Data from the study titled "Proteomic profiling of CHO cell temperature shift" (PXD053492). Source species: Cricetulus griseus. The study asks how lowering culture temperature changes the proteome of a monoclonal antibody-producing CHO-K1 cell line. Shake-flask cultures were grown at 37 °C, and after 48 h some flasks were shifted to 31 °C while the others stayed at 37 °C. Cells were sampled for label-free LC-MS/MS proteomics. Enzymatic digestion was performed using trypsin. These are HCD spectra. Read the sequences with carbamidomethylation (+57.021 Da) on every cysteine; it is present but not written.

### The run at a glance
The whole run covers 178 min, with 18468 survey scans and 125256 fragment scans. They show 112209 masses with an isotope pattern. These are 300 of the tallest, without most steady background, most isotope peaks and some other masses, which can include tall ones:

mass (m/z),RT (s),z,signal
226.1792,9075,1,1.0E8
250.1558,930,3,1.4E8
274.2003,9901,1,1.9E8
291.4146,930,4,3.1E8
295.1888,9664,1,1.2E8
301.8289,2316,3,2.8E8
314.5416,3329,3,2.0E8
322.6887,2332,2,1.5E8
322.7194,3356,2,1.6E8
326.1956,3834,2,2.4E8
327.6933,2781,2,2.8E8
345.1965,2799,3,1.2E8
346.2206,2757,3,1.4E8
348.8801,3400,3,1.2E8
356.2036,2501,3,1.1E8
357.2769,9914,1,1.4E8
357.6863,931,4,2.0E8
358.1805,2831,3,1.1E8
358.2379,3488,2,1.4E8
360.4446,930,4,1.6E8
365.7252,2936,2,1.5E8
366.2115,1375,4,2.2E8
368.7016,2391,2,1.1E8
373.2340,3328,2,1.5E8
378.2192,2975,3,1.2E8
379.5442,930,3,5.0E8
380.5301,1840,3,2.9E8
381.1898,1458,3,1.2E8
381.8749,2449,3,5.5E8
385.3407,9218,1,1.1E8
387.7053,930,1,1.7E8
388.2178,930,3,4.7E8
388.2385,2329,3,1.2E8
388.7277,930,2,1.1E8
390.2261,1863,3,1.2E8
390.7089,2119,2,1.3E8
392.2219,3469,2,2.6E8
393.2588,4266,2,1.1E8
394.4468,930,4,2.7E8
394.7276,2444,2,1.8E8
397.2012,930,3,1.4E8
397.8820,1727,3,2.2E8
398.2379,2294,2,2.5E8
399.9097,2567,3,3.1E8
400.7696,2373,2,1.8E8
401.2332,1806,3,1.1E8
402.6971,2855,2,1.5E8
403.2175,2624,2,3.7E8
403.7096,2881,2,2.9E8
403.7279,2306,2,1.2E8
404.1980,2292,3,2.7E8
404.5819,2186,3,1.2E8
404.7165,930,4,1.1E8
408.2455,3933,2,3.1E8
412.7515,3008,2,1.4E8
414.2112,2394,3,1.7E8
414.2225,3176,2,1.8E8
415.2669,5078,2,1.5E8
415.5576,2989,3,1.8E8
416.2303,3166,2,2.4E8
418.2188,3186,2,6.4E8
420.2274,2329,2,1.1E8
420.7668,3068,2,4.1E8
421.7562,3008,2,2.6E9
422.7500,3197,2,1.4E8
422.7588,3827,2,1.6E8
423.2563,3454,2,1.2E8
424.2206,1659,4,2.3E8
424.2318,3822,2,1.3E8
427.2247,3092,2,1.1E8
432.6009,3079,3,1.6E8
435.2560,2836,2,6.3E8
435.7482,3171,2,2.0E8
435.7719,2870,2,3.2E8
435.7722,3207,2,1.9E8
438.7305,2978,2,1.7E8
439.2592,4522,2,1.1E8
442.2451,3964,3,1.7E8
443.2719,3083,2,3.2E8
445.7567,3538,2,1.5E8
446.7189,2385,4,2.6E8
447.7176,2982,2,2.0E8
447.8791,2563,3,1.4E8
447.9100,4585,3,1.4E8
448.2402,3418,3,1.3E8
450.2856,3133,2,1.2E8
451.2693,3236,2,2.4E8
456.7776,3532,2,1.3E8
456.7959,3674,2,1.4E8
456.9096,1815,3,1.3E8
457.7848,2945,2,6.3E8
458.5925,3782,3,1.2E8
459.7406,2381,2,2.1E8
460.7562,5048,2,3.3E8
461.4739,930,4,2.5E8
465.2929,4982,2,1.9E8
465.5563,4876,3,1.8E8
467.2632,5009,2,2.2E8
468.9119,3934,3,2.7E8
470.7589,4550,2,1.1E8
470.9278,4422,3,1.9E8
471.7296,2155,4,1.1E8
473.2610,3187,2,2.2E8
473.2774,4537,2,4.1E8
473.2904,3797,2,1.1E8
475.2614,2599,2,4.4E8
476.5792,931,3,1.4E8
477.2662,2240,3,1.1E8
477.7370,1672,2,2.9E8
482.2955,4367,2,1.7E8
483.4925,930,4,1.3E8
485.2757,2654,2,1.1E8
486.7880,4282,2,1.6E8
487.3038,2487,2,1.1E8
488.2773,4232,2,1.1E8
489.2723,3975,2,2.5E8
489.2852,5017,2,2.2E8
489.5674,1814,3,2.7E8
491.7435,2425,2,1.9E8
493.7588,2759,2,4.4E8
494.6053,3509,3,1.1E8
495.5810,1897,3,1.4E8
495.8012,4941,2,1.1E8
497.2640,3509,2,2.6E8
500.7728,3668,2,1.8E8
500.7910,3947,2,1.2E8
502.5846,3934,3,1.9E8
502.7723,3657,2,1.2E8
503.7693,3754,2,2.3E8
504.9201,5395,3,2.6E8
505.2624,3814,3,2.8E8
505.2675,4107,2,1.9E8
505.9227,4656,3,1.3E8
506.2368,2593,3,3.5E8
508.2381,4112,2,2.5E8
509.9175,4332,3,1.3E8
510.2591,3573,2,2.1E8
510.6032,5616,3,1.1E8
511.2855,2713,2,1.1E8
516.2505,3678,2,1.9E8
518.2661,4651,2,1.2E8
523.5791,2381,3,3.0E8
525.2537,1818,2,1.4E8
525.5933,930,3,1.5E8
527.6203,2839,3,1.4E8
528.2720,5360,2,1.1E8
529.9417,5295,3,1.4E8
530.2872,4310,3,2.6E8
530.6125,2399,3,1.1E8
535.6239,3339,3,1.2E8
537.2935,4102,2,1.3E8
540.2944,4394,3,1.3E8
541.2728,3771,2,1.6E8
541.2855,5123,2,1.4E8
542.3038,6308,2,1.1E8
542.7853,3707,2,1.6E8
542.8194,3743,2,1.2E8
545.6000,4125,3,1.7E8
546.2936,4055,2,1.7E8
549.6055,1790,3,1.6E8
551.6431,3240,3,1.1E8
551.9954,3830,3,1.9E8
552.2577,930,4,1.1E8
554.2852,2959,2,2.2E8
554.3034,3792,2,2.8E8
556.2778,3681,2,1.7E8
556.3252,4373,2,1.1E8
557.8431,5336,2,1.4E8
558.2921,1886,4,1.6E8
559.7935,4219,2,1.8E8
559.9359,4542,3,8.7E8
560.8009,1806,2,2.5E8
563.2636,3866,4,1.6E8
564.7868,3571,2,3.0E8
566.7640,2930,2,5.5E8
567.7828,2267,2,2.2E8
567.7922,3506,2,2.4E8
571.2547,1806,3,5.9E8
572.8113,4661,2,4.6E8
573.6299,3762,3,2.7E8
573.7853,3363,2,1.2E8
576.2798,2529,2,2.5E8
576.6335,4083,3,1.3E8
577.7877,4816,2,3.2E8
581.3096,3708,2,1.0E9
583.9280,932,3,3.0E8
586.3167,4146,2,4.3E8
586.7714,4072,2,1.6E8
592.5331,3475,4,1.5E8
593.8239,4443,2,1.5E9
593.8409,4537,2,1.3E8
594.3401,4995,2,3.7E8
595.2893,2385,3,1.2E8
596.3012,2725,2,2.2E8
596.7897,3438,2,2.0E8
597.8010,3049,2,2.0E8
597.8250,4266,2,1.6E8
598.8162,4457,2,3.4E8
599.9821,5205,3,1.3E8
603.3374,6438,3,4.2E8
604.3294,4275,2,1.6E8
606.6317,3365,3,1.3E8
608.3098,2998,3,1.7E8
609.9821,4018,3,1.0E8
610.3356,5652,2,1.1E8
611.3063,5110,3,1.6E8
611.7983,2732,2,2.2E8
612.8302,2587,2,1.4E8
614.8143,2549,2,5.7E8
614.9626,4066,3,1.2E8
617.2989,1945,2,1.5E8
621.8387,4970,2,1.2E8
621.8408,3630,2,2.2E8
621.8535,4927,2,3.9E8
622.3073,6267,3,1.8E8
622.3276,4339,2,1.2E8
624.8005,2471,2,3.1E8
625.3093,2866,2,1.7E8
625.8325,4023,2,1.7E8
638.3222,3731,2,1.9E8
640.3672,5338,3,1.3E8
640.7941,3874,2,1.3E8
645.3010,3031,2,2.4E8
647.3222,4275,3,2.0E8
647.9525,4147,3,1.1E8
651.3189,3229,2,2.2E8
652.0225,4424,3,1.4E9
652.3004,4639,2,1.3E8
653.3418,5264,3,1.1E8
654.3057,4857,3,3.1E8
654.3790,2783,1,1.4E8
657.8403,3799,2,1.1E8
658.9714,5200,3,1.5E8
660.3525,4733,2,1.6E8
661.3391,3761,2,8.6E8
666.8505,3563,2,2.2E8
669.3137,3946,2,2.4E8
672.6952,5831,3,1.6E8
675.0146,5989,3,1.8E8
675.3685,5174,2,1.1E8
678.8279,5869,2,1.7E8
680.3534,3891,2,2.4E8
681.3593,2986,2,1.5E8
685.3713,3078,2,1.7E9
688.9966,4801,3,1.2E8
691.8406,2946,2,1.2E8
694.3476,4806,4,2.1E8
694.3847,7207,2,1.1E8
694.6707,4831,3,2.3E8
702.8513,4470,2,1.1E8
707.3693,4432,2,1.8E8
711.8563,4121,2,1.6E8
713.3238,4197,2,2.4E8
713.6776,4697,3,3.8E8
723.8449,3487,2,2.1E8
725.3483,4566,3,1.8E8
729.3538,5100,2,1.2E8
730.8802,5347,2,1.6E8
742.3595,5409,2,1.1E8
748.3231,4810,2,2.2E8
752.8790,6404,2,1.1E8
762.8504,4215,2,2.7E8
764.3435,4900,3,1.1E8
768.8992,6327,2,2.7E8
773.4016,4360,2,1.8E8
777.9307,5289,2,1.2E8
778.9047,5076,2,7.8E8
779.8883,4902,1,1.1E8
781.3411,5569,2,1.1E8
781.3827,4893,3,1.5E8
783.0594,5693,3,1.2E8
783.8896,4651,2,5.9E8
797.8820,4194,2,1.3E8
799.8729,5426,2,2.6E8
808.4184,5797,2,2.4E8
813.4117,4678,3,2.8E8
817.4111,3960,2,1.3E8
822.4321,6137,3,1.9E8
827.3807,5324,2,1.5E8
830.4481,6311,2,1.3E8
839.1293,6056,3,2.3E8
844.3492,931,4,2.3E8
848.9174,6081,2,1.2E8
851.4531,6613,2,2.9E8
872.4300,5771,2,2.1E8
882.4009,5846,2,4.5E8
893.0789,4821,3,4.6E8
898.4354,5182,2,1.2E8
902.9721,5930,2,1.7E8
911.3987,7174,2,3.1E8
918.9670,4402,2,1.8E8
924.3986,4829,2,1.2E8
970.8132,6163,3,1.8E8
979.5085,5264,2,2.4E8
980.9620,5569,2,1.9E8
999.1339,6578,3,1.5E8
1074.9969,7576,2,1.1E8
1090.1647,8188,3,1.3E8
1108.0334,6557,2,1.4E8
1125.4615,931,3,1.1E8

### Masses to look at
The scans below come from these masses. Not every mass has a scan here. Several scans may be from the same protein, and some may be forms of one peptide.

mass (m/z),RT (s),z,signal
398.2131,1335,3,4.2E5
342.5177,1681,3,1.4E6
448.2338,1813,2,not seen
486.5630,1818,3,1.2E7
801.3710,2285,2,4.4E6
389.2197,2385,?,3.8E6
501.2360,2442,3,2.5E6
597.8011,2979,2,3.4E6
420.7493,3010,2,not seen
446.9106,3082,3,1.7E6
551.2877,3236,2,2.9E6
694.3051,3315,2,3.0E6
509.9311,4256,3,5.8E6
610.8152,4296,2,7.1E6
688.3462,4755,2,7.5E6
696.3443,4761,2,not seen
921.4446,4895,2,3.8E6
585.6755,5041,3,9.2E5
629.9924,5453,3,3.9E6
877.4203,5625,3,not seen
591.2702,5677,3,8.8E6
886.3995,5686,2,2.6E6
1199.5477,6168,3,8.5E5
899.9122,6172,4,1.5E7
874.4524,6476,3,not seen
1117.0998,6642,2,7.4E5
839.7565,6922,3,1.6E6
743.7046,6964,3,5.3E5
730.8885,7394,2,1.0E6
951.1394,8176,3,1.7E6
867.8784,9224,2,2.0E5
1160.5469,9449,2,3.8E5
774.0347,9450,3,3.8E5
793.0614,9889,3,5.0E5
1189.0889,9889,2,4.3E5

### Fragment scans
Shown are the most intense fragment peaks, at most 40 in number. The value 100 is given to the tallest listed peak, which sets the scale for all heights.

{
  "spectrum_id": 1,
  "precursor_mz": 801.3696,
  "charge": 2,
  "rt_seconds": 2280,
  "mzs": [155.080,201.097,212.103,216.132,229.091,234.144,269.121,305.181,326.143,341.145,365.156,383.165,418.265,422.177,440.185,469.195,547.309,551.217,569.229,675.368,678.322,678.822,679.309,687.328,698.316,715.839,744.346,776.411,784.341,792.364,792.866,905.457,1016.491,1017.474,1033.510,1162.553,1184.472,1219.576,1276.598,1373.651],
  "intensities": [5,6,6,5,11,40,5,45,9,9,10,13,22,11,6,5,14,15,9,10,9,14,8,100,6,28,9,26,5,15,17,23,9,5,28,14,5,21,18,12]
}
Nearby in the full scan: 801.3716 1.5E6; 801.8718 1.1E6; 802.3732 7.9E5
Shortlist: {"GGGGPGGEQETQELASK": 0.99}
Labelled peaks: 155.080 internal GP | 201.097 a4 | 212.103 internal GGP | 216.132 y2-H2O | 229.091 b4 | 234.144 y2 | 269.121 internal GGGP | 305.181 y3 | 326.143 b5 | 341.145 internal PGGE | 365.156 b6-H2O | 383.165 b6 | 418.265 y4 | 422.177 b7-H2O | 440.185 b7 | 547.309 y5 | 551.217 b8-H2O | 569.229 b8 | 675.368 y6 | 678.322 y13-H2O²⁺ | 678.822 y13-NH3²⁺ | 687.328 y13²⁺ | 715.839 y14²⁺ | 744.346 y15²⁺ | 776.411 y7 | 792.364 precursor-H2O²⁺ | 792.866 precursor-NH3²⁺ | 905.457 y8 | 1016.491 y9-NH3 | 1033.510 y9 | 1162.553 y10 | 1184.472 b13 | 1219.576 y11 | 1276.598 y12 | 1373.651 y13

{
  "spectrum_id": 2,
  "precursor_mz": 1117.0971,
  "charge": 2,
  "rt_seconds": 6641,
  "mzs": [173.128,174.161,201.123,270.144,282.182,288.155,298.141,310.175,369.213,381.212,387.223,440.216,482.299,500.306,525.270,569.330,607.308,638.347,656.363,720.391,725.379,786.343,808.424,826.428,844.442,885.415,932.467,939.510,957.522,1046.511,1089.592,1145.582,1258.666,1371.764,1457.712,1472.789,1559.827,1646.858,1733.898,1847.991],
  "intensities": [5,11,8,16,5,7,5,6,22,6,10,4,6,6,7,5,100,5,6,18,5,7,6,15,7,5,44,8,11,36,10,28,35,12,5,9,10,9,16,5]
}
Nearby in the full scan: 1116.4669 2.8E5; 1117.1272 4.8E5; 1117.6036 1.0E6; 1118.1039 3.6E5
Shortlist: {"SLSVLSSSTIIVNPDIPEAYK": 0.99}
Labelled peaks: 173.128 a2 | 201.123 b2 | 270.144 b3-H2O | 288.155 b3 | 298.141 internal PEA | 310.175 y2 | 369.213 b4-H2O | 381.212 y3 | 387.223 b4 | 482.299 b5-H2O | 500.306 b5 | 569.330 b6-H2O | 607.308 y5 | 656.363 b7-H2O | 720.391 y6 | 844.442 b9-H2O | 932.467 y8 | 957.522 b10-H2O | 1046.511 y9 | 1145.582 y10 | 1258.666 y11 | 1472.789 y13 | 1559.827 y14 | 1646.858 y15 | 1733.898 y16

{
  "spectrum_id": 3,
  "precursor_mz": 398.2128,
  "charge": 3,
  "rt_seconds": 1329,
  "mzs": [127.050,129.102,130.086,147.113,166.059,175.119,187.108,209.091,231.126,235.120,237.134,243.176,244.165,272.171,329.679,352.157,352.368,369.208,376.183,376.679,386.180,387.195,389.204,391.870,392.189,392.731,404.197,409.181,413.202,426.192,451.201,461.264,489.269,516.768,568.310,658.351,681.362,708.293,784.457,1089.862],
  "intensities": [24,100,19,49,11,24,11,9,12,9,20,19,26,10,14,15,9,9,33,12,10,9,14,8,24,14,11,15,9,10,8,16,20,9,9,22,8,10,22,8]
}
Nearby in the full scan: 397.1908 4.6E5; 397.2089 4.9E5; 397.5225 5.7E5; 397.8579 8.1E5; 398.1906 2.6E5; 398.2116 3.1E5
Shortlist: {"GDVHPSDLKPK": 0.99}
Labelled peaks: 129.102 y1-H2O | 130.086 y1-NH3 | 147.113 y1 | 243.176 y4²⁺ | 244.165 y2 | 392.731 y7²⁺ | 409.181 b4 | 413.202 internal PSDL | 461.264 y8²⁺ | 568.310 y10²⁺ | 708.293 b7 | 784.457 y7

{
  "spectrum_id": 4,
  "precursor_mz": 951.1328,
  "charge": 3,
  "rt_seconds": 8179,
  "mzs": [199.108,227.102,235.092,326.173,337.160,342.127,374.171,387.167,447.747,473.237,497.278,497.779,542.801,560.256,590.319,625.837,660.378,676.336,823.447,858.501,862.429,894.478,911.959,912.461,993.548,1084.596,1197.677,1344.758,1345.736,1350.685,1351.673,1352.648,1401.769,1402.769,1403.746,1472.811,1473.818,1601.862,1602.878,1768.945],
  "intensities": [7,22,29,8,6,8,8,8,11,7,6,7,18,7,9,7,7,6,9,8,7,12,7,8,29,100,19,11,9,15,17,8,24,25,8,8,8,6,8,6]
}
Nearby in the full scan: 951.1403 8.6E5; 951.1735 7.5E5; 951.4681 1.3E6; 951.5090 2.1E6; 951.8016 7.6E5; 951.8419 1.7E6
Shortlist: no peptide assigned
A peptide near this m/z would explain some peaks: GHAAPILYAVWAEAGFLPETELLNLR (3+, m/z 951.17): 337.160 b4 | 660.378 b7 | 823.447 b8 | 858.501 y7 | 894.478 b9 | 993.548 b10 | 1084.596 y9 | 1197.677 y10 | 1344.758 y11 | 1401.769 y12 | 1472.811 y13 | 1601.862 y14

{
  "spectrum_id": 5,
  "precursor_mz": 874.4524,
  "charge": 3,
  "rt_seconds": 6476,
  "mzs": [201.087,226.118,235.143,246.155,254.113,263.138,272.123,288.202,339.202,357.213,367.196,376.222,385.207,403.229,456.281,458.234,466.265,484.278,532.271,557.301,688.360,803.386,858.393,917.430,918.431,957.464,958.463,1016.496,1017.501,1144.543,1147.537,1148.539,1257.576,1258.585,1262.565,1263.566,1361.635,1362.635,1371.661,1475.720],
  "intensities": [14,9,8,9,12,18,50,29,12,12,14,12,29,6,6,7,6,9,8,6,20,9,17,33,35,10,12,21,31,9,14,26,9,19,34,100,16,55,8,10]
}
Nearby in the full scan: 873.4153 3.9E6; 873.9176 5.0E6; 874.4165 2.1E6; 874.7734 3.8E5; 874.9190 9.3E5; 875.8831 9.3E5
Shortlist: {"IPGLEHSSMEGPIANLSALGTEELR": 0.60}
Labelled peaks: 288.202 y2
Likely interfering peptide: EAALVDMVNDGVEDLR (2+, m/z 873.42): 201.087 b2 | 272.123 b3 | 385.207 b4 | 403.229 y3 | 484.278 b5 | 532.271 y4 | 688.360 y6 | 803.386 y7 | 917.430 y8 | 1016.496 y9 | 1147.537 y10 | 1262.565 y11 | 1361.635 y12

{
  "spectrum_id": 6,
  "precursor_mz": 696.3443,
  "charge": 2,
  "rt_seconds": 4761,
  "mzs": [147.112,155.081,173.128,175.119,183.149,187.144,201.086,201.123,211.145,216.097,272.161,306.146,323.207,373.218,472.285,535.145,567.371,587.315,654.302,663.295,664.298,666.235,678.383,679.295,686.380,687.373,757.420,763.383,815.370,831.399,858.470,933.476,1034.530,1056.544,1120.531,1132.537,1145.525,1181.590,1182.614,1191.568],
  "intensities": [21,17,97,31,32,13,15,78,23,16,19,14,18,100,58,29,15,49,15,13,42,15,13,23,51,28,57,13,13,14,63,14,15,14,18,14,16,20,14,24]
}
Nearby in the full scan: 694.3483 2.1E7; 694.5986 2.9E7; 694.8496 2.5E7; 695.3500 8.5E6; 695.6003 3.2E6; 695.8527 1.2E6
Shortlist: {"SLADM[Oxidation]TAVDVPTR": 0.99}
Labelled peaks: 173.128 a2 | 175.119 y1 | 201.123 b2 | 272.161 b3 | 373.218 y3 | 472.285 y4 | 587.315 y5 | 686.380 y6 | 757.420 y7 | 858.470 y8 | 1120.531 y10 | 1191.568 y11

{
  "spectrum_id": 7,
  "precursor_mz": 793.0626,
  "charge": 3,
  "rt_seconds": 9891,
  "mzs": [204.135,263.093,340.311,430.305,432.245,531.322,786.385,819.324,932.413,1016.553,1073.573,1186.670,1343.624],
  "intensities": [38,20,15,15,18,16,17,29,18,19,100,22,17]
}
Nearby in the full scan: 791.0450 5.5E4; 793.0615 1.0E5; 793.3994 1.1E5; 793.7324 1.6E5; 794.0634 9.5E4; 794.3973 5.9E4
Shortlist: {"MMEVAAADIQMLGGSVELVDIGK": 0.90}
Labelled peaks: 204.135 y2 | 263.093 b2 | 432.245 y4 | 531.322 y5 | 819.324 b8 | 932.413 b9 | 1016.553 y10 | 1073.573 y11 | 1186.670 y12 | 1343.624 b13-H2O

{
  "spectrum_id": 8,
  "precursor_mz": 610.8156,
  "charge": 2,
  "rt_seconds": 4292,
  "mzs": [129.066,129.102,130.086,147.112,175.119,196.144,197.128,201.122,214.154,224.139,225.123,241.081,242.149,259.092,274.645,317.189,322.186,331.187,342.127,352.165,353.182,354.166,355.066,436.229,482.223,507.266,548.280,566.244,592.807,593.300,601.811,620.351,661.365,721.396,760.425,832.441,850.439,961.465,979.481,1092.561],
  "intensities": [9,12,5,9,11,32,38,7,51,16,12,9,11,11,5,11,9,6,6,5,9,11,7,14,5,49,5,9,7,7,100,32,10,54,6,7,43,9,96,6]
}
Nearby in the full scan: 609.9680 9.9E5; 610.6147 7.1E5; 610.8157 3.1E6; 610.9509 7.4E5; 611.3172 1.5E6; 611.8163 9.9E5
Shortlist: {"QIEETLANFR": 0.99}
Labelled peaks: 175.119 y1 | 214.154 a2 | 224.139 b2-H2O | 225.123 b2-NH3 | 241.081 internal EE-H2O | 242.149 b2 | 259.092 internal EE | 322.186 y2 | 353.182 b3-H2O | 354.166 b3-NH3 | 436.229 y3 | 482.223 b4-H2O | 507.266 y4 | 601.811 precursor-H2O²⁺ | 620.351 y5 | 721.396 y6 | 850.439 y7 | 961.465 y8-H2O | 979.481 y8 | 1092.561 y9

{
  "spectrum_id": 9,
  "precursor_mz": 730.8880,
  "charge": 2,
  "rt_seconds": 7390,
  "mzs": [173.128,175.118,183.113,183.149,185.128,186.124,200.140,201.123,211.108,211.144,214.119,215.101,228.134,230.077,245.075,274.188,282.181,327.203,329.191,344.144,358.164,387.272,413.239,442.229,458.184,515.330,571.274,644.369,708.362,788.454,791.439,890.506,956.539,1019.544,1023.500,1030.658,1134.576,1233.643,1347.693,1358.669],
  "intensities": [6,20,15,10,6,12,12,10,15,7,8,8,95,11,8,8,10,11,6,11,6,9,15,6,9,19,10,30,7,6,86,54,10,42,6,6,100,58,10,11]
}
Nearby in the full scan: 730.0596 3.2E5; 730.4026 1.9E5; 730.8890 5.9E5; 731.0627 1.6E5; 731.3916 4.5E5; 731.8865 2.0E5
Shortlist: {"LNVDEVFEQLVR": 0.99}
Labelled peaks: 175.118 y1 | 186.124 internal NV-CO | 200.140 a2 | 211.108 b2-NH3 | 214.119 internal NV | 215.101 internal VD | 228.134 b2 | 245.075 internal DE | 274.188 y2 | 327.203 b3 | 344.144 internal VDE | 387.272 y3 | 442.229 b4 | 458.184 internal NVDE | 515.330 y4 | 571.274 b5 | 644.369 y5 | 791.439 y6 | 890.506 y7 | 1019.544 y8 | 1134.576 y9 | 1233.643 y10 | 1347.693 y11

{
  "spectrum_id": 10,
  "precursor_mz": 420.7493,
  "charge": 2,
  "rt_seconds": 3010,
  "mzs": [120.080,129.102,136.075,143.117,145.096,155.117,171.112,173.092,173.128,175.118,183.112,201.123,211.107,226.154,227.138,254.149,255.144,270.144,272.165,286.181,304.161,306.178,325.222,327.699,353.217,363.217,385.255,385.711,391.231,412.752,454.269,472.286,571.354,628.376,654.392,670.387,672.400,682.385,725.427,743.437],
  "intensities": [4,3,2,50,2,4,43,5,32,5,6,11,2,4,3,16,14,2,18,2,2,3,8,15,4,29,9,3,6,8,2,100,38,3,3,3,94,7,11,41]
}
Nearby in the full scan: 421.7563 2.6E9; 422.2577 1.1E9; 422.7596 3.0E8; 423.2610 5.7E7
Shortlist: {"SVTALPPR": 0.40, "PSLRPGLT": 0.15}
More than one peptide fits the precursor and some of the fragments.
Labelled peaks (best match): 175.118 y1 | 255.144 y2-NH3 | 270.144 b3-H2O | 327.699 y6²⁺ | 454.269 b5-H2O | 472.286 b5 | 654.392 y6

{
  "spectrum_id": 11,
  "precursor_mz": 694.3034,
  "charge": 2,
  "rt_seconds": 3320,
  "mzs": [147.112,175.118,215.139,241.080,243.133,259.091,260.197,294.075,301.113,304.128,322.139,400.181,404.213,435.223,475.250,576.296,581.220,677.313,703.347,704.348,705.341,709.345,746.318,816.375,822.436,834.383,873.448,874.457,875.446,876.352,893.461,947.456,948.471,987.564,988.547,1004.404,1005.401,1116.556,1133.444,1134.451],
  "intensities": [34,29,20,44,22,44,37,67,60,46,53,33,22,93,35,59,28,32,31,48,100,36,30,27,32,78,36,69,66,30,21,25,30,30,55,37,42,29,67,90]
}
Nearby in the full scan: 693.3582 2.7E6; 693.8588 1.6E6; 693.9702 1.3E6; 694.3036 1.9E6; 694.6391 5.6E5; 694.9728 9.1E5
Shortlist: {"QAHLCVLASNCD": 0.75}
Labelled peaks: 294.075 y2 | 709.345 b6 | 822.436 b7 | 875.446 b8-H2O | 893.461 b8

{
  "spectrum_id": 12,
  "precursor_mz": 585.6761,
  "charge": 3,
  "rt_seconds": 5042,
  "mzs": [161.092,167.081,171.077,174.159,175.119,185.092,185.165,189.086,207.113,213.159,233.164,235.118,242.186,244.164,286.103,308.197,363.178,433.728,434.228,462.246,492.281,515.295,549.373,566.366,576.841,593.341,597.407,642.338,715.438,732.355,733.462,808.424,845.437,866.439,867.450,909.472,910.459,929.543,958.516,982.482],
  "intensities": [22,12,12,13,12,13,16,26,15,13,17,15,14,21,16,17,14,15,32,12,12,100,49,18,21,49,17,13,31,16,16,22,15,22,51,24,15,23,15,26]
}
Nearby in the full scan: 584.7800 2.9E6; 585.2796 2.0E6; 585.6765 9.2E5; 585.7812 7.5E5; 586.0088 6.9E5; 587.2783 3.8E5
Shortlist: {"KLPPLPSLTSQPHQVL": 0.90}
Labelled peaks: 213.159 y2-H2O | 242.186 b2 | 308.197 internal LPP | 363.178 internal QPH | 462.246 internal PHQV | 492.281 internal PPLPS | 549.373 b5 | 593.341 y5 | 715.438 b7-H2O | 733.462 b7 | 808.424 y7 | 909.472 y8

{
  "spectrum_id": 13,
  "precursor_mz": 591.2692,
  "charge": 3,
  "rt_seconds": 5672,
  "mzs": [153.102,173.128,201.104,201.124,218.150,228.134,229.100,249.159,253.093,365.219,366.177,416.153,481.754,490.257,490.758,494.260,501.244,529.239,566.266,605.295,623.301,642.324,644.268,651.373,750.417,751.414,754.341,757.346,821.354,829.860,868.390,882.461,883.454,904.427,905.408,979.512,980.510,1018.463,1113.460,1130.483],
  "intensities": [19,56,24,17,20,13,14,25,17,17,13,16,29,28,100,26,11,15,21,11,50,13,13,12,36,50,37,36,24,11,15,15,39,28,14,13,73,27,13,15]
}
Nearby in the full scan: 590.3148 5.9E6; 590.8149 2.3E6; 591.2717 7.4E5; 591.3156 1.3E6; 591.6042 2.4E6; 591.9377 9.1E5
Shortlist: {"LYDHIDFNMEEFAK": 0.99}
Labelled peaks: 201.124 y2-NH3 | 218.150 y2 | 249.159 a2 | 365.219 y3 | 366.177 internal DHI | 416.153 internal YDH | 494.260 y4 | 501.244 a4 | 529.239 b4 | 605.295 y5-H2O | 623.301 y5 | 642.324 b5 | 754.341 y6 | 757.346 b6 | 821.354 y13-NH3²⁺ | 829.860 y13²⁺ | 868.390 y7 | 904.427 b7 | 1018.463 b8 | 1113.460 y9-NH3 | 1130.483 y9

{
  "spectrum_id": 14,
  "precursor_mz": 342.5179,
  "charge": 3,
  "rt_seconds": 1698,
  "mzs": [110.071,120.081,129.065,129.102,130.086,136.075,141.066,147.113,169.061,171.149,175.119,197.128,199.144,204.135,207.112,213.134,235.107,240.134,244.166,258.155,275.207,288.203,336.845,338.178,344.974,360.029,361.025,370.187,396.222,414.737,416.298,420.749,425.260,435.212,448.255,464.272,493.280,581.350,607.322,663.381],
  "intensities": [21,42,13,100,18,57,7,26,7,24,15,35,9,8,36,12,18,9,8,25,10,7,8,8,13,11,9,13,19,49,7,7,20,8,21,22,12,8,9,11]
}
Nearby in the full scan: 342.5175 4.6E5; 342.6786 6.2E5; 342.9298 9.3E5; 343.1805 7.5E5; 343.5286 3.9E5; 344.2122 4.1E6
Shortlist: {"AYGASKPFGK": 0.99}
Labelled peaks: 120.081 immonium F | 129.102 y1-H2O | 130.086 y1-NH3 | 136.075 immonium Y | 147.113 y1 | 204.135 y2 | 207.112 a2 | 235.107 b2 | 336.845 precursor-NH3³⁺ | 338.178 b7²⁺ | 396.222 y8²⁺ | 448.255 y4 | 663.381 y6

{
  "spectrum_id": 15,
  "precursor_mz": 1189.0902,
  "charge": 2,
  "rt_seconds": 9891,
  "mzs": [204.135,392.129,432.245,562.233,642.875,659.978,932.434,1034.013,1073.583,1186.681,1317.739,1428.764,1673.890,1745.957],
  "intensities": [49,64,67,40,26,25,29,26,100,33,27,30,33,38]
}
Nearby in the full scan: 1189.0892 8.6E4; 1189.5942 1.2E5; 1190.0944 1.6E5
Same neutral mass as scan 7, at another charge and at about the same time. Recurring here: that scan's b9, y2, y4, y11 and y12.
Shortlist: {"MMEVAAADIQMLGGSVELVDIGK": 0.90}
Labelled peaks: 204.135 y2 | 392.129 b3 | 432.245 y4 | 562.233 b5 | 932.434 b9 | 1073.583 y11 | 1186.681 y12 | 1428.764 y14-NH3 | 1673.890 y16

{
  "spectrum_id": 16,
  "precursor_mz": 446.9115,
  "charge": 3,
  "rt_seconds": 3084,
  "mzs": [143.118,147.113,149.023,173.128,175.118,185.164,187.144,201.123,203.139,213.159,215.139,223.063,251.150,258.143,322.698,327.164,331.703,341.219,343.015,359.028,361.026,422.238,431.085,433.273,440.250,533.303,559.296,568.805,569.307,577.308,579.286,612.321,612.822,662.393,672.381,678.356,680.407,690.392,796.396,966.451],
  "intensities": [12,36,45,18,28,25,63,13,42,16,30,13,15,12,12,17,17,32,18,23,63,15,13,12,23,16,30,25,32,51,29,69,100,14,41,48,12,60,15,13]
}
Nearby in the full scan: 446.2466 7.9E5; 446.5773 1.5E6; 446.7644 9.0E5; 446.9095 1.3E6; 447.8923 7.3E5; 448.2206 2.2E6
Shortlist: no peptide assigned

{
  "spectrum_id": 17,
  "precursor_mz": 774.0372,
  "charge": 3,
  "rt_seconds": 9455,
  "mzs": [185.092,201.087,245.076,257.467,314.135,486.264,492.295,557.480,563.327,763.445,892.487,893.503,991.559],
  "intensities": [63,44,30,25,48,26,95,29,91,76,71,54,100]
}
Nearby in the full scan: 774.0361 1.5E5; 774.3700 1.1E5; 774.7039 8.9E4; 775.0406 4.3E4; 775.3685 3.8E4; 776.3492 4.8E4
Shortlist: {"[Acetyl]-AAEEEDEVEWVVESIAGFLR": 0.90}
Labelled peaks: 185.092 b2 | 201.087 internal AE | 245.076 internal ED | 314.135 b3 | 492.295 y4 | 563.327 y5 | 763.445 y7 | 892.487 y8 | 991.559 y9

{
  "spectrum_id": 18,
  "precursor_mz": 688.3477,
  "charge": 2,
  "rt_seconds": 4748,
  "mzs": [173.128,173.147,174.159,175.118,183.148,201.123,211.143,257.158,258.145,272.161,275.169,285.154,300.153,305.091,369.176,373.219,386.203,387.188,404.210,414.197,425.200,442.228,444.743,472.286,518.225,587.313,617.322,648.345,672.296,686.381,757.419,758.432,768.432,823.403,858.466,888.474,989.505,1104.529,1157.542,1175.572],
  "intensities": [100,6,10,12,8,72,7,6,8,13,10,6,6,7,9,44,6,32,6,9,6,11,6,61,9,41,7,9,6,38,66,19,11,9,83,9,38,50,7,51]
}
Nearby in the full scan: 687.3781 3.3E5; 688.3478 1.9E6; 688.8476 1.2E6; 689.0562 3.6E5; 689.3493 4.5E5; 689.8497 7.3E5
Relative to scan 6, the neutral mass is about 15.99 Da lighter. Recurring here: that scan's b3, y1, y3, y4, y5, y6, y7 and y8. Moved by the same mass: scan 6's y10 to 1104.529, y11 to 1175.572.
Shortlist: {"SLADMTAVDVPTR": 0.99}
Labelled peaks: 173.128 a2 | 175.118 y1 | 201.123 b2 | 272.161 b3 | 300.153 internal LAD | 369.176 b4-H2O | 373.219 y3 | 387.188 b4 | 472.286 y4 | 518.225 b5 | 587.313 y5 | 672.296 b7-H2O | 686.381 y6 | 757.419 y7 | 858.466 y8 | 989.505 y9 | 1104.529 y10 | 1175.572 y11

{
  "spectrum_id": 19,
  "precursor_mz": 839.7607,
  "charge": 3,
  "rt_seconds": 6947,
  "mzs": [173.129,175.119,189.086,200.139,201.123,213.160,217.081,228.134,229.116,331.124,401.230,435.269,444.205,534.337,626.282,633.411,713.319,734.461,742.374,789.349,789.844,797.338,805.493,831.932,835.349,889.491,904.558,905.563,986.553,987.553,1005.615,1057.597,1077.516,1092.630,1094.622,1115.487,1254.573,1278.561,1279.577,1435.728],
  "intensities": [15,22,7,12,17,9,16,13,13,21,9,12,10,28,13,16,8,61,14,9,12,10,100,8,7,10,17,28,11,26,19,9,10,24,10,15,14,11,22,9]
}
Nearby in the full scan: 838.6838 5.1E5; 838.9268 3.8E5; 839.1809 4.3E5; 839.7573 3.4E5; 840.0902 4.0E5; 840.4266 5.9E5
Shortlist: {"SENLGQGDKADYFSTVATVVFLR": 0.90}
Labelled peaks: 173.129 internal TV-CO | 175.119 y1 | 189.086 a2 | 200.139 internal KA | 201.123 internal TV | 217.081 b2 | 228.134 internal NL | 331.124 b3 | 435.269 y3 | 444.205 b4 | 534.337 y4 | 633.411 y5 | 713.319 b13²⁺ | 734.461 y6 | 805.493 y7 | 904.558 y8 | 1005.615 y9 | 1092.630 y10 | 1115.487 b11 | 1278.561 b12

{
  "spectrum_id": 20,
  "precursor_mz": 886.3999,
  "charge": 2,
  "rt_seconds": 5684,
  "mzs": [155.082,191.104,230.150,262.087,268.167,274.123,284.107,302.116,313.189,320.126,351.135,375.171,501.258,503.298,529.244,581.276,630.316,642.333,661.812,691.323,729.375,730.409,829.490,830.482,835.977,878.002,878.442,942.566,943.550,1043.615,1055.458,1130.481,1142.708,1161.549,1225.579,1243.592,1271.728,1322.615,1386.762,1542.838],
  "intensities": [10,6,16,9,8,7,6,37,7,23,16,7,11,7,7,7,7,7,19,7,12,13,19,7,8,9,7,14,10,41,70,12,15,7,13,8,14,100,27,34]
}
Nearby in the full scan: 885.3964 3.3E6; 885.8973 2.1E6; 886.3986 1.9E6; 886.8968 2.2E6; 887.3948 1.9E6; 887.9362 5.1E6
Same neutral mass as scan 13, in a different charge state and at about the same time. The peaks in common include scan 13's b4, b5 and y9.
Shortlist: {"LYDHIDFNMEEFAK": 0.60}
Labelled peaks: 529.244 b4 | 642.333 b5 | 1130.481 y9 | 1225.579 y10-H2O
Likely interfering peptide: TKGVDEVTIVNILTNR (2+, m/z 886.49): 230.150 b2 | 503.298 y4 | 729.375 b7 | 829.490 y7 | 1043.615 y9 | 1271.728 y11 | 1386.762 y12

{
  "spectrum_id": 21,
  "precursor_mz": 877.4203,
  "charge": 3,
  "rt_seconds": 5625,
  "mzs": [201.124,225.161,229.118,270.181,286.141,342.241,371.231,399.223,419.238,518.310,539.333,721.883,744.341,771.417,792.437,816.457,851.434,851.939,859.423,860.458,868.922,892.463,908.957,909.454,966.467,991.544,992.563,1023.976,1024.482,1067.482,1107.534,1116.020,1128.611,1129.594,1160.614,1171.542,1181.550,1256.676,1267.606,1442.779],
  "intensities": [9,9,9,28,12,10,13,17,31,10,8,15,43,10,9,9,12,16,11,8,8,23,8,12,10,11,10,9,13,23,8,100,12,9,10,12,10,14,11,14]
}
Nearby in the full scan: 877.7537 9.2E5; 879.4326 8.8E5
Shortlist: {"LGVEPSDDDCVSVQHVCTIVPFR as its M+1 isotope": 0.99}
Labelled peaks: 201.124 internal VE-CO | 229.118 internal VE | 270.181 b3 | 286.141 internal GVE | 371.231 a4 | 399.223 b4 | 419.238 y3 | 518.310 y4 | 721.883 y12²⁺ | 771.417 y13²⁺ | 851.434 y14²⁺ | 851.939 y14²⁺ isotope | 892.463 y7 | 908.957 y15²⁺ | 909.454 y15²⁺ isotope | 966.467 y16²⁺ | 991.544 y8 | 1023.976 y17²⁺ | 1024.482 y17²⁺ isotope | 1067.482 y18²⁺ | 1116.020 y19²⁺ | 1128.611 y9 | 1171.542 y20-H2O²⁺ | 1256.676 y10 | 1442.779 y12

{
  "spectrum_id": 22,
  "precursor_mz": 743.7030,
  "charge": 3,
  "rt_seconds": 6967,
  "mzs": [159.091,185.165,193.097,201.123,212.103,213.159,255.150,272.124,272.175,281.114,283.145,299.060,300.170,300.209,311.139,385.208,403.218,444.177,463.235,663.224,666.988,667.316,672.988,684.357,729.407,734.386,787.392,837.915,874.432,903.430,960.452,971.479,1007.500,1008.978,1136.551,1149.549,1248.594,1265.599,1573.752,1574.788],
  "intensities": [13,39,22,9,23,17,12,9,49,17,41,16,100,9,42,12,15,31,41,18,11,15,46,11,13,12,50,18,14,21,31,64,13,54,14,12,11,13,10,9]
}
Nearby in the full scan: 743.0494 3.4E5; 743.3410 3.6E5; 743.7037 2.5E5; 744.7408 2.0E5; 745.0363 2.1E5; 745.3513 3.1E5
Shortlist: {"LVPNMTPEVVSEQVSSYLSK and a sodium ion in place of a proton (+21.982 Da), position not fixed by the fragments": 0.40}
Labelled peaks: 185.165 a2 | 213.159 b2 | 667.316 y6-NH3 | 672.988 y18³⁺ | 684.357 y6 | 787.392 y14²⁺ | 837.915 y15²⁺ | 903.430 y16²⁺ | 960.452 y17²⁺ | 1008.978 y18²⁺ | 1149.549 y10 | 1248.594 y11 | 1573.752 y14

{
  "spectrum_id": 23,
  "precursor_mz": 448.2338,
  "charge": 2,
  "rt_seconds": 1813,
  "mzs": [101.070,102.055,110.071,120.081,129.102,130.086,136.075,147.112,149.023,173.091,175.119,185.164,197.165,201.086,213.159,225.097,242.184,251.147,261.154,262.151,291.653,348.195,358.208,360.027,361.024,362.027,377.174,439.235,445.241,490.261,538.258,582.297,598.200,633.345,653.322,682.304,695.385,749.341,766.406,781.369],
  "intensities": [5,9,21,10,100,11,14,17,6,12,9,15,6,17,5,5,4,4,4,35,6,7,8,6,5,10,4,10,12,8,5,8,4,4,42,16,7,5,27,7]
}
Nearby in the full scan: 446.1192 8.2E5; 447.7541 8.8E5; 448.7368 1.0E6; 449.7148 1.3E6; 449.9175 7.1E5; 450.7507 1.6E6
Shortlist: {"AELHSPNK": 0.99}
Labelled peaks: 102.055 immonium E | 110.071 immonium H | 129.102 y1-H2O | 130.086 y1-NH3 | 147.112 y1 | 173.091 a2 | 201.086 b2 | 261.154 y2 | 291.653 y5²⁺ | 348.195 y6²⁺ | 358.208 y3 | 439.235 precursor-H2O²⁺ | 445.241 y4 | 538.258 b5 | 582.297 y5 | 695.385 y6

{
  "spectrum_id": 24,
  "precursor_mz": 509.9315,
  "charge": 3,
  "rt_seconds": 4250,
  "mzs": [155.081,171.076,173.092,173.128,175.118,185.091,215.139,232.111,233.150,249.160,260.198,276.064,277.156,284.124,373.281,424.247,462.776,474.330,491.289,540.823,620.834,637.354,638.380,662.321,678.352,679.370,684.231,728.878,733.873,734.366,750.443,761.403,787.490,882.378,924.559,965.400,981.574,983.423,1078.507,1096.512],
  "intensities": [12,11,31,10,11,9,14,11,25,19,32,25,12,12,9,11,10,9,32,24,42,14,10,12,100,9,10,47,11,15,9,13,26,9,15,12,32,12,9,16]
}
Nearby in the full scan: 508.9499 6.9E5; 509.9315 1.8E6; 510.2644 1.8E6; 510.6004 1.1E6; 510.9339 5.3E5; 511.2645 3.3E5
Shortlist: {"ATDCVGHDVVTLLK": 0.99}
Labelled peaks: 155.081 b2-H2O | 173.092 b2 | 215.139 internal TL | 260.198 y2 | 276.064 internal DC | 373.281 y3 | 462.776 y8²⁺ | 474.330 y4 | 491.289 y9²⁺ | 540.823 y10²⁺ | 620.834 y11²⁺ | 678.352 y12²⁺ | 728.878 y13²⁺ | 787.490 y7 | 924.559 y8 | 981.574 y9

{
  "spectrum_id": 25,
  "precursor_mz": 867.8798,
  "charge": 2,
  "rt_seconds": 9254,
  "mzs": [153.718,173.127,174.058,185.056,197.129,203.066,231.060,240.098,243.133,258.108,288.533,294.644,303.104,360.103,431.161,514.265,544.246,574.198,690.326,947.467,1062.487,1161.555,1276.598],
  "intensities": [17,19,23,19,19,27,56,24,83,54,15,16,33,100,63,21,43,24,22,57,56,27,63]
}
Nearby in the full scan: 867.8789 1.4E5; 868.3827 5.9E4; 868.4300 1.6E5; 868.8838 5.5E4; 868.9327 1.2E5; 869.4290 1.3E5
Shortlist: no peptide assigned

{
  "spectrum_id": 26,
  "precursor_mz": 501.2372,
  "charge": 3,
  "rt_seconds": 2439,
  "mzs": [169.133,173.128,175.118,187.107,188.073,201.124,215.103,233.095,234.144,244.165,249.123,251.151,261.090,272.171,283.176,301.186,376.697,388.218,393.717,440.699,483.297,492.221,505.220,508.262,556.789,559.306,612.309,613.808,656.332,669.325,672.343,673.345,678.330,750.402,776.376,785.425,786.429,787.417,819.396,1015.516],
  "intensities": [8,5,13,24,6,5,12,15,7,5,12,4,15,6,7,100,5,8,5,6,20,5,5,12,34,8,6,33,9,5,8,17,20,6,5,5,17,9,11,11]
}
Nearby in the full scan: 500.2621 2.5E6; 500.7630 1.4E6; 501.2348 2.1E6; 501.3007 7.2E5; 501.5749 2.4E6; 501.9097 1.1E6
Shortlist: {"MEEPPVYTHEAAK": 0.90}
Labelled peaks: 201.124 y2-NH3 | 233.095 a2 | 261.090 b2 | 508.262 y9²⁺ | 556.789 y10²⁺ | 612.309 y11-H2O²⁺ | 656.332 y6 | 819.396 y7 | 1015.516 y9

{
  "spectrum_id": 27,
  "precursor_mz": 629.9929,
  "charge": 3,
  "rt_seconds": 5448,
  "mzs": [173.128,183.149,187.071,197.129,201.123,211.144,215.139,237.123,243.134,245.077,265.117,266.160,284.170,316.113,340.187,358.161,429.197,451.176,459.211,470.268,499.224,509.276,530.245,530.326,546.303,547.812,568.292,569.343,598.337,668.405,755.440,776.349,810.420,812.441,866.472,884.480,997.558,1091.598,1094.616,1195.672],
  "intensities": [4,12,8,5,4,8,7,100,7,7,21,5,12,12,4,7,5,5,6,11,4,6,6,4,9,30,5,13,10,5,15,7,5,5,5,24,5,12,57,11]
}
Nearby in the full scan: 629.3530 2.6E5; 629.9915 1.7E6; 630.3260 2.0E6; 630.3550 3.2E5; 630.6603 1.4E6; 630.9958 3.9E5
Shortlist: {"TYADELTPIESVVSVHK": 0.99}
Labelled peaks: 183.149 internal PI-CO | 187.071 internal AD | 197.129 internal LT-H2O | 211.144 internal PI | 215.139 internal LT | 237.123 a2 | 243.134 internal EL | 245.077 internal DE | 265.117 b2 | 266.160 y2-H2O | 284.170 y2 | 316.113 internal ADE | 340.187 internal PIE | 358.161 internal DEL | 429.197 internal ADEL | 451.176 b4 | 470.268 y4 | 547.812 y10²⁺ | 569.343 y5 | 598.337 y11²⁺ | 668.405 y6 | 755.440 y7 | 776.349 b7-H2O | 812.441 y15²⁺ | 866.472 y8-H2O | 884.480 y8 | 997.558 y9 | 1094.616 y10 | 1195.672 y11

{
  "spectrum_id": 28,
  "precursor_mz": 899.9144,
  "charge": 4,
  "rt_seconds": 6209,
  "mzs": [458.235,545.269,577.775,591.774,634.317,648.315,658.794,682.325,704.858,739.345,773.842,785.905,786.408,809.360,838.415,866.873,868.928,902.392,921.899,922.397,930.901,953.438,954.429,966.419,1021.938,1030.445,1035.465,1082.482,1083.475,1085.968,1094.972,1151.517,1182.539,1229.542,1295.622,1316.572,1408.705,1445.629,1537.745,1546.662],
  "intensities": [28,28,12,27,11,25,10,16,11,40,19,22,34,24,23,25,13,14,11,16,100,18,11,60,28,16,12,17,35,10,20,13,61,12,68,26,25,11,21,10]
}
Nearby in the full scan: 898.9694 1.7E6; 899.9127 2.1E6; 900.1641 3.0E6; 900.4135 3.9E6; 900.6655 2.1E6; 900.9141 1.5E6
Shortlist: {"FLSEHPGGEEVLLEQAGADATESFEDVGHSPDAR": 0.99}
Labelled peaks: 458.235 y4 | 545.269 y5 | 591.774 b11²⁺ | 648.315 b12²⁺ | 658.794 y12²⁺ | 682.325 y6 | 704.858 b13²⁺ | 739.345 y7 | 773.842 y14²⁺ | 809.360 y15²⁺ | 838.415 y8 | 866.873 y16²⁺ | 868.928 b16²⁺ | 902.392 y17²⁺ | 921.899 y18-H2O²⁺ | 922.397 y18-NH3²⁺ | 930.901 y18²⁺ | 953.438 y9 | 954.429 b9 | 966.419 y19²⁺ | 1021.938 y20-NH3²⁺ | 1030.445 y20²⁺ | 1082.482 y10 | 1083.475 b10 | 1085.968 y21-H2O²⁺ | 1094.972 y21²⁺ | 1151.517 y22²⁺ | 1182.539 b11 | 1229.542 y11 | 1295.622 b12 | 1316.572 y12 | 1408.705 b13 | 1445.629 y13 | 1537.745 b14 | 1546.662 y14

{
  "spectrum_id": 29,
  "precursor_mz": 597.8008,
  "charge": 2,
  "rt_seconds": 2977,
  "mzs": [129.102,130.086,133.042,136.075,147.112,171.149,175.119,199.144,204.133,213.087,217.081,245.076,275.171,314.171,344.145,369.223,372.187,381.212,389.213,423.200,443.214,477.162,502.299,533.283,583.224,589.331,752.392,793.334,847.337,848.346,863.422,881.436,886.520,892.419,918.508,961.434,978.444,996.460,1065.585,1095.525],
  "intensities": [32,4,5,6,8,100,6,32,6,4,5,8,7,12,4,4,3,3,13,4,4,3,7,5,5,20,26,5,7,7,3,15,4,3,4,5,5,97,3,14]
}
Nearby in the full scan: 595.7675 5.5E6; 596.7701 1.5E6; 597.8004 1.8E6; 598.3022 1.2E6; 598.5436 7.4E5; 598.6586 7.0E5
Shortlist: {"VVDEYSLNAGK": 0.99}
Labelled peaks: 129.102 y1-H2O | 130.086 y1-NH3 | 136.075 immonium Y | 147.112 y1 | 171.149 a2 | 199.144 b2 | 204.133 y2 | 217.081 internal DE-CO | 245.076 internal DE | 275.171 y3 | 314.171 b3 | 344.145 internal VDE | 372.187 y4-NH3 | 389.213 y4 | 443.214 b4 | 502.299 y5 | 589.331 y6 | 752.392 y7 | 863.422 y8-H2O | 881.436 y8 | 978.444 y9-H2O | 996.460 y9 | 1095.525 y10

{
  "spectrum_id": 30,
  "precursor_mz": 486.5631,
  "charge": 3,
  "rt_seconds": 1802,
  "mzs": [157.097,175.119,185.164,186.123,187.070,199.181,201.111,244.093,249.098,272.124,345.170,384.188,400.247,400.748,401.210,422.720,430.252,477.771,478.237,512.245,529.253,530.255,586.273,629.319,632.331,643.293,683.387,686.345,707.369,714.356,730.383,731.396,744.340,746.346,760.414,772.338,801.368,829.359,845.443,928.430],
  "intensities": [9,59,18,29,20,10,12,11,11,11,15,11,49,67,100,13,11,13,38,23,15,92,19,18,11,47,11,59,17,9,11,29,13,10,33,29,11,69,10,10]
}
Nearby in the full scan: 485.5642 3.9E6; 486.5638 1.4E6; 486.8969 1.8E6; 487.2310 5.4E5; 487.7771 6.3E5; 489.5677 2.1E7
Shortlist: {"[Gln->pyro-Glu]-QGLDTTTEVEPER": 0.90}
Labelled peaks: 175.119 y1 | 201.111 y3²⁺ | 384.188 y3-NH3 | 401.210 y3 | 512.245 y4-H2O | 530.255 y4 | 629.319 y5 | 829.359 b8 | 928.430 b9

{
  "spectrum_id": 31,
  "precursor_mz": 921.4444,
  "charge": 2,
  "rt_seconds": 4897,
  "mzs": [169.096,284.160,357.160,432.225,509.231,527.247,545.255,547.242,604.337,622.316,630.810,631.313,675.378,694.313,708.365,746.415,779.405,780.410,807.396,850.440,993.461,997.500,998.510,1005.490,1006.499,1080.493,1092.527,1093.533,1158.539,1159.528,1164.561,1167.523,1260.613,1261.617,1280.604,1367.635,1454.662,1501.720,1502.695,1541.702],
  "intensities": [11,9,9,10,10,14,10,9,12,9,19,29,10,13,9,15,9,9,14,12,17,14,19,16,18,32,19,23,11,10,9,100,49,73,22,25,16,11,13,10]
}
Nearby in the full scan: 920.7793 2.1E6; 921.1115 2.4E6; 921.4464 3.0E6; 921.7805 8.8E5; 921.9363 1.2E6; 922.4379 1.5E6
Shortlist: no reliable match
A peptide near this m/z would explain some peaks: LASGEHIAAFCLTEPASGSDAASIQTR (3+, m/z 920.78): 604.337 y5 | 675.378 y6 | 708.365 b7 | 746.415 y7 | 779.405 b8 | 850.440 b9 | 1005.490 y10 | 1092.527 y11 | 1260.613 y13

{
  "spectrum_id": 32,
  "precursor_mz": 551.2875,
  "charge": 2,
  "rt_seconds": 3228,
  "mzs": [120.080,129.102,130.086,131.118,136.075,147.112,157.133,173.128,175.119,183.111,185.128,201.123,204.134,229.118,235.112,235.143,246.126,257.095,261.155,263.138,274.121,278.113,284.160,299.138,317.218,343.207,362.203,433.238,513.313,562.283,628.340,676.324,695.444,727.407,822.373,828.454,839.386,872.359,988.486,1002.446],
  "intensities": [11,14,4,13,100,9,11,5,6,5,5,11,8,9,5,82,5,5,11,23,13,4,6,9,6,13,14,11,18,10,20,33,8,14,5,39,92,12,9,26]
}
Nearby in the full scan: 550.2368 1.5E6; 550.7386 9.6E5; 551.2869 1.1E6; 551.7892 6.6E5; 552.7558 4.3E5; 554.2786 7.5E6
Shortlist: {"ICTVDGIPAR": 0.99}
Labelled peaks: 175.119 y1 | 246.126 a2 | 274.121 b2 | 343.207 y3 | 513.313 y5 | 628.340 y6 | 727.407 y7 | 828.454 y8 | 988.486 y9

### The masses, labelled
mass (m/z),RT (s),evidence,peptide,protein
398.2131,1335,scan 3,GDVHPSDLKPK,Cytochrome b5 type B (A0A8C2LQD7)
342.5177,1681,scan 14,AYGASKPFGK,Rpa1
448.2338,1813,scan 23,AELHSPNK,Cndp2
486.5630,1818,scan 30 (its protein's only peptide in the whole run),[Gln->pyro-Glu]-QGLDTTTEVEPER,Fam83h (rests on one peptide)
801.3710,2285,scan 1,GGGGPGGEQETQELASK,Purine rich element binding protein B (A0A8C2L9N9)
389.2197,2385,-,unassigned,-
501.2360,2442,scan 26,MEEPPVYTHEAAK,Cilia- and flagella-associated protein 36 (A0A061IJF6)
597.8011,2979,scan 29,VVDEYSLNAGK,hexokinase (G3H6T5)
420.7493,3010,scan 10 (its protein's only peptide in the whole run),SVTALPPR (only a guess),"Calcium-transporting ATPase (A0A061IB68), if the peptide is right (rests on one peptide)"
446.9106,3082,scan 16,unassigned,-
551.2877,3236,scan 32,ICTVDGIPAR,Rras
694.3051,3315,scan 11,QAHLCVLASNCD (uncertain),"Rps12, if the peptide is right"
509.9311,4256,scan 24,ATDCVGHDVVTLLK,hexokinase (G3H6T5)
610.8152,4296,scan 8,QIEETLANFR,hexokinase (G3H6T5)
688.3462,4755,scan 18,SLADMTAVDVPTR,Ndufs3
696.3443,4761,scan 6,SLADM[Oxidation]TAVDVPTR,Ndufs3
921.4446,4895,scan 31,unassigned,-
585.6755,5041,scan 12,KLPPLPSLTSQPHQVL,Ragulator complex protein LAMTOR1 (A0A061IFA5)
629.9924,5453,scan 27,TYADELTPIESVVSVHK,Ndufs3
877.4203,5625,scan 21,LGVEPSDDDCVSVQHVCTIVPFR as its M+1 isotope,hexokinase (G3H6T5)
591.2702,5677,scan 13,LYDHIDFNMEEFAK,Cndp2
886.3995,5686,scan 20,LYDHIDFNMEEFAK (uncertain),"Cndp2, if the peptide is right"
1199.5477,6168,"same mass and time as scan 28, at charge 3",FLSEHPGGEEVLLEQAGADATESFEDVGHSPDAR,Cytochrome b5 type B (A0A8C2LQD7)
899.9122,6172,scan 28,FLSEHPGGEEVLLEQAGADATESFEDVGHSPDAR,Cytochrome b5 type B (A0A8C2LQD7)
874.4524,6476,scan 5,IPGLEHSSMEGPIANLSALGTEELR (uncertain),"Cilia- and flagella-associated protein 36 (A0A061IJF6), if the peptide is right"
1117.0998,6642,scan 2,SLSVLSSSTIIVNPDIPEAYK,Rpa1
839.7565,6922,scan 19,SENLGQGDKADYFSTVATVVFLR,Rpa1
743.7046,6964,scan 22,"LVPNMTPEVVSEQVSSYLSK and a sodium ion in place of a proton (+21.982 Da), position not fixed by the fragments (only a guess)","Cndp2, if the peptide is right"
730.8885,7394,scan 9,LNVDEVFEQLVR,Rras
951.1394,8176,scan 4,unassigned,-
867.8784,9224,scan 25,unassigned,-
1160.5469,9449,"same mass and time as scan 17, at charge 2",[Acetyl]-AAEEEDEVEWVVESIAGFLR,Cilia- and flagella-associated protein 36 (A0A061IJF6)
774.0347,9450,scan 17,[Acetyl]-AAEEEDEVEWVVESIAGFLR,Cilia- and flagella-associated protein 36 (A0A061IJF6)
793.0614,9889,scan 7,MMEVAAADIQMLGGSVELVDIGK,Cndp2
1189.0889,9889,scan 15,MMEVAAADIQMLGGSVELVDIGK,Cndp2

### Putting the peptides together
- Scans 2, 14 and 19: 3 peptides of Replication protein A subunit (Rpa1, A0A8C2LNG9). These scans cover residues 163-172, 395-415 and 455-477 of its 619 residues.
- Scans 3 and 28: 2 peptides of Cytochrome b5 type B (LOC113836502, A0A8C2LQD7). These scans cover residues 51-84 and 93-103 of its 147 residues.
- Scans 6, 18 and 27: 2 peptides of NADH dehydrogenase [ubiquinone] iron-sulfur protein 3, mitochondrial (Ndufs3, G3GYL3). These scans cover residues 109-121 and 144-160 of its 263 residues.
- Scans 7, 13, 15 and 23: 3 peptides of Cytosolic non-specific dipeptidase (Cndp2, G3I692). These scans cover residues 44-66, 276-289 and 366-373 of its 475 residues. Scans 20 and 22 may belong here too.
- Scans 8, 21, 24 and 29: 4 peptides of hexokinase (I79_006054, G3H6T5). These scans cover residues 359-381, 469-478, 625-638 and 728-738 of its 917 residues.
- Scans 9 and 32: 2 peptides of Ras-related protein R-Ras isoform X1 (Rras, A0A3L7HHL3). These scans cover residues 69-78 and 177-188 of its 218 residues.
- Scans 17 and 26: 2 peptides of Cilia- and flagella-associated protein 36 (H671_1g2804, A0A061IJF6). These scans cover residues 2-21 and 203-215 of its 361 residues. Scan 5 may belong here too.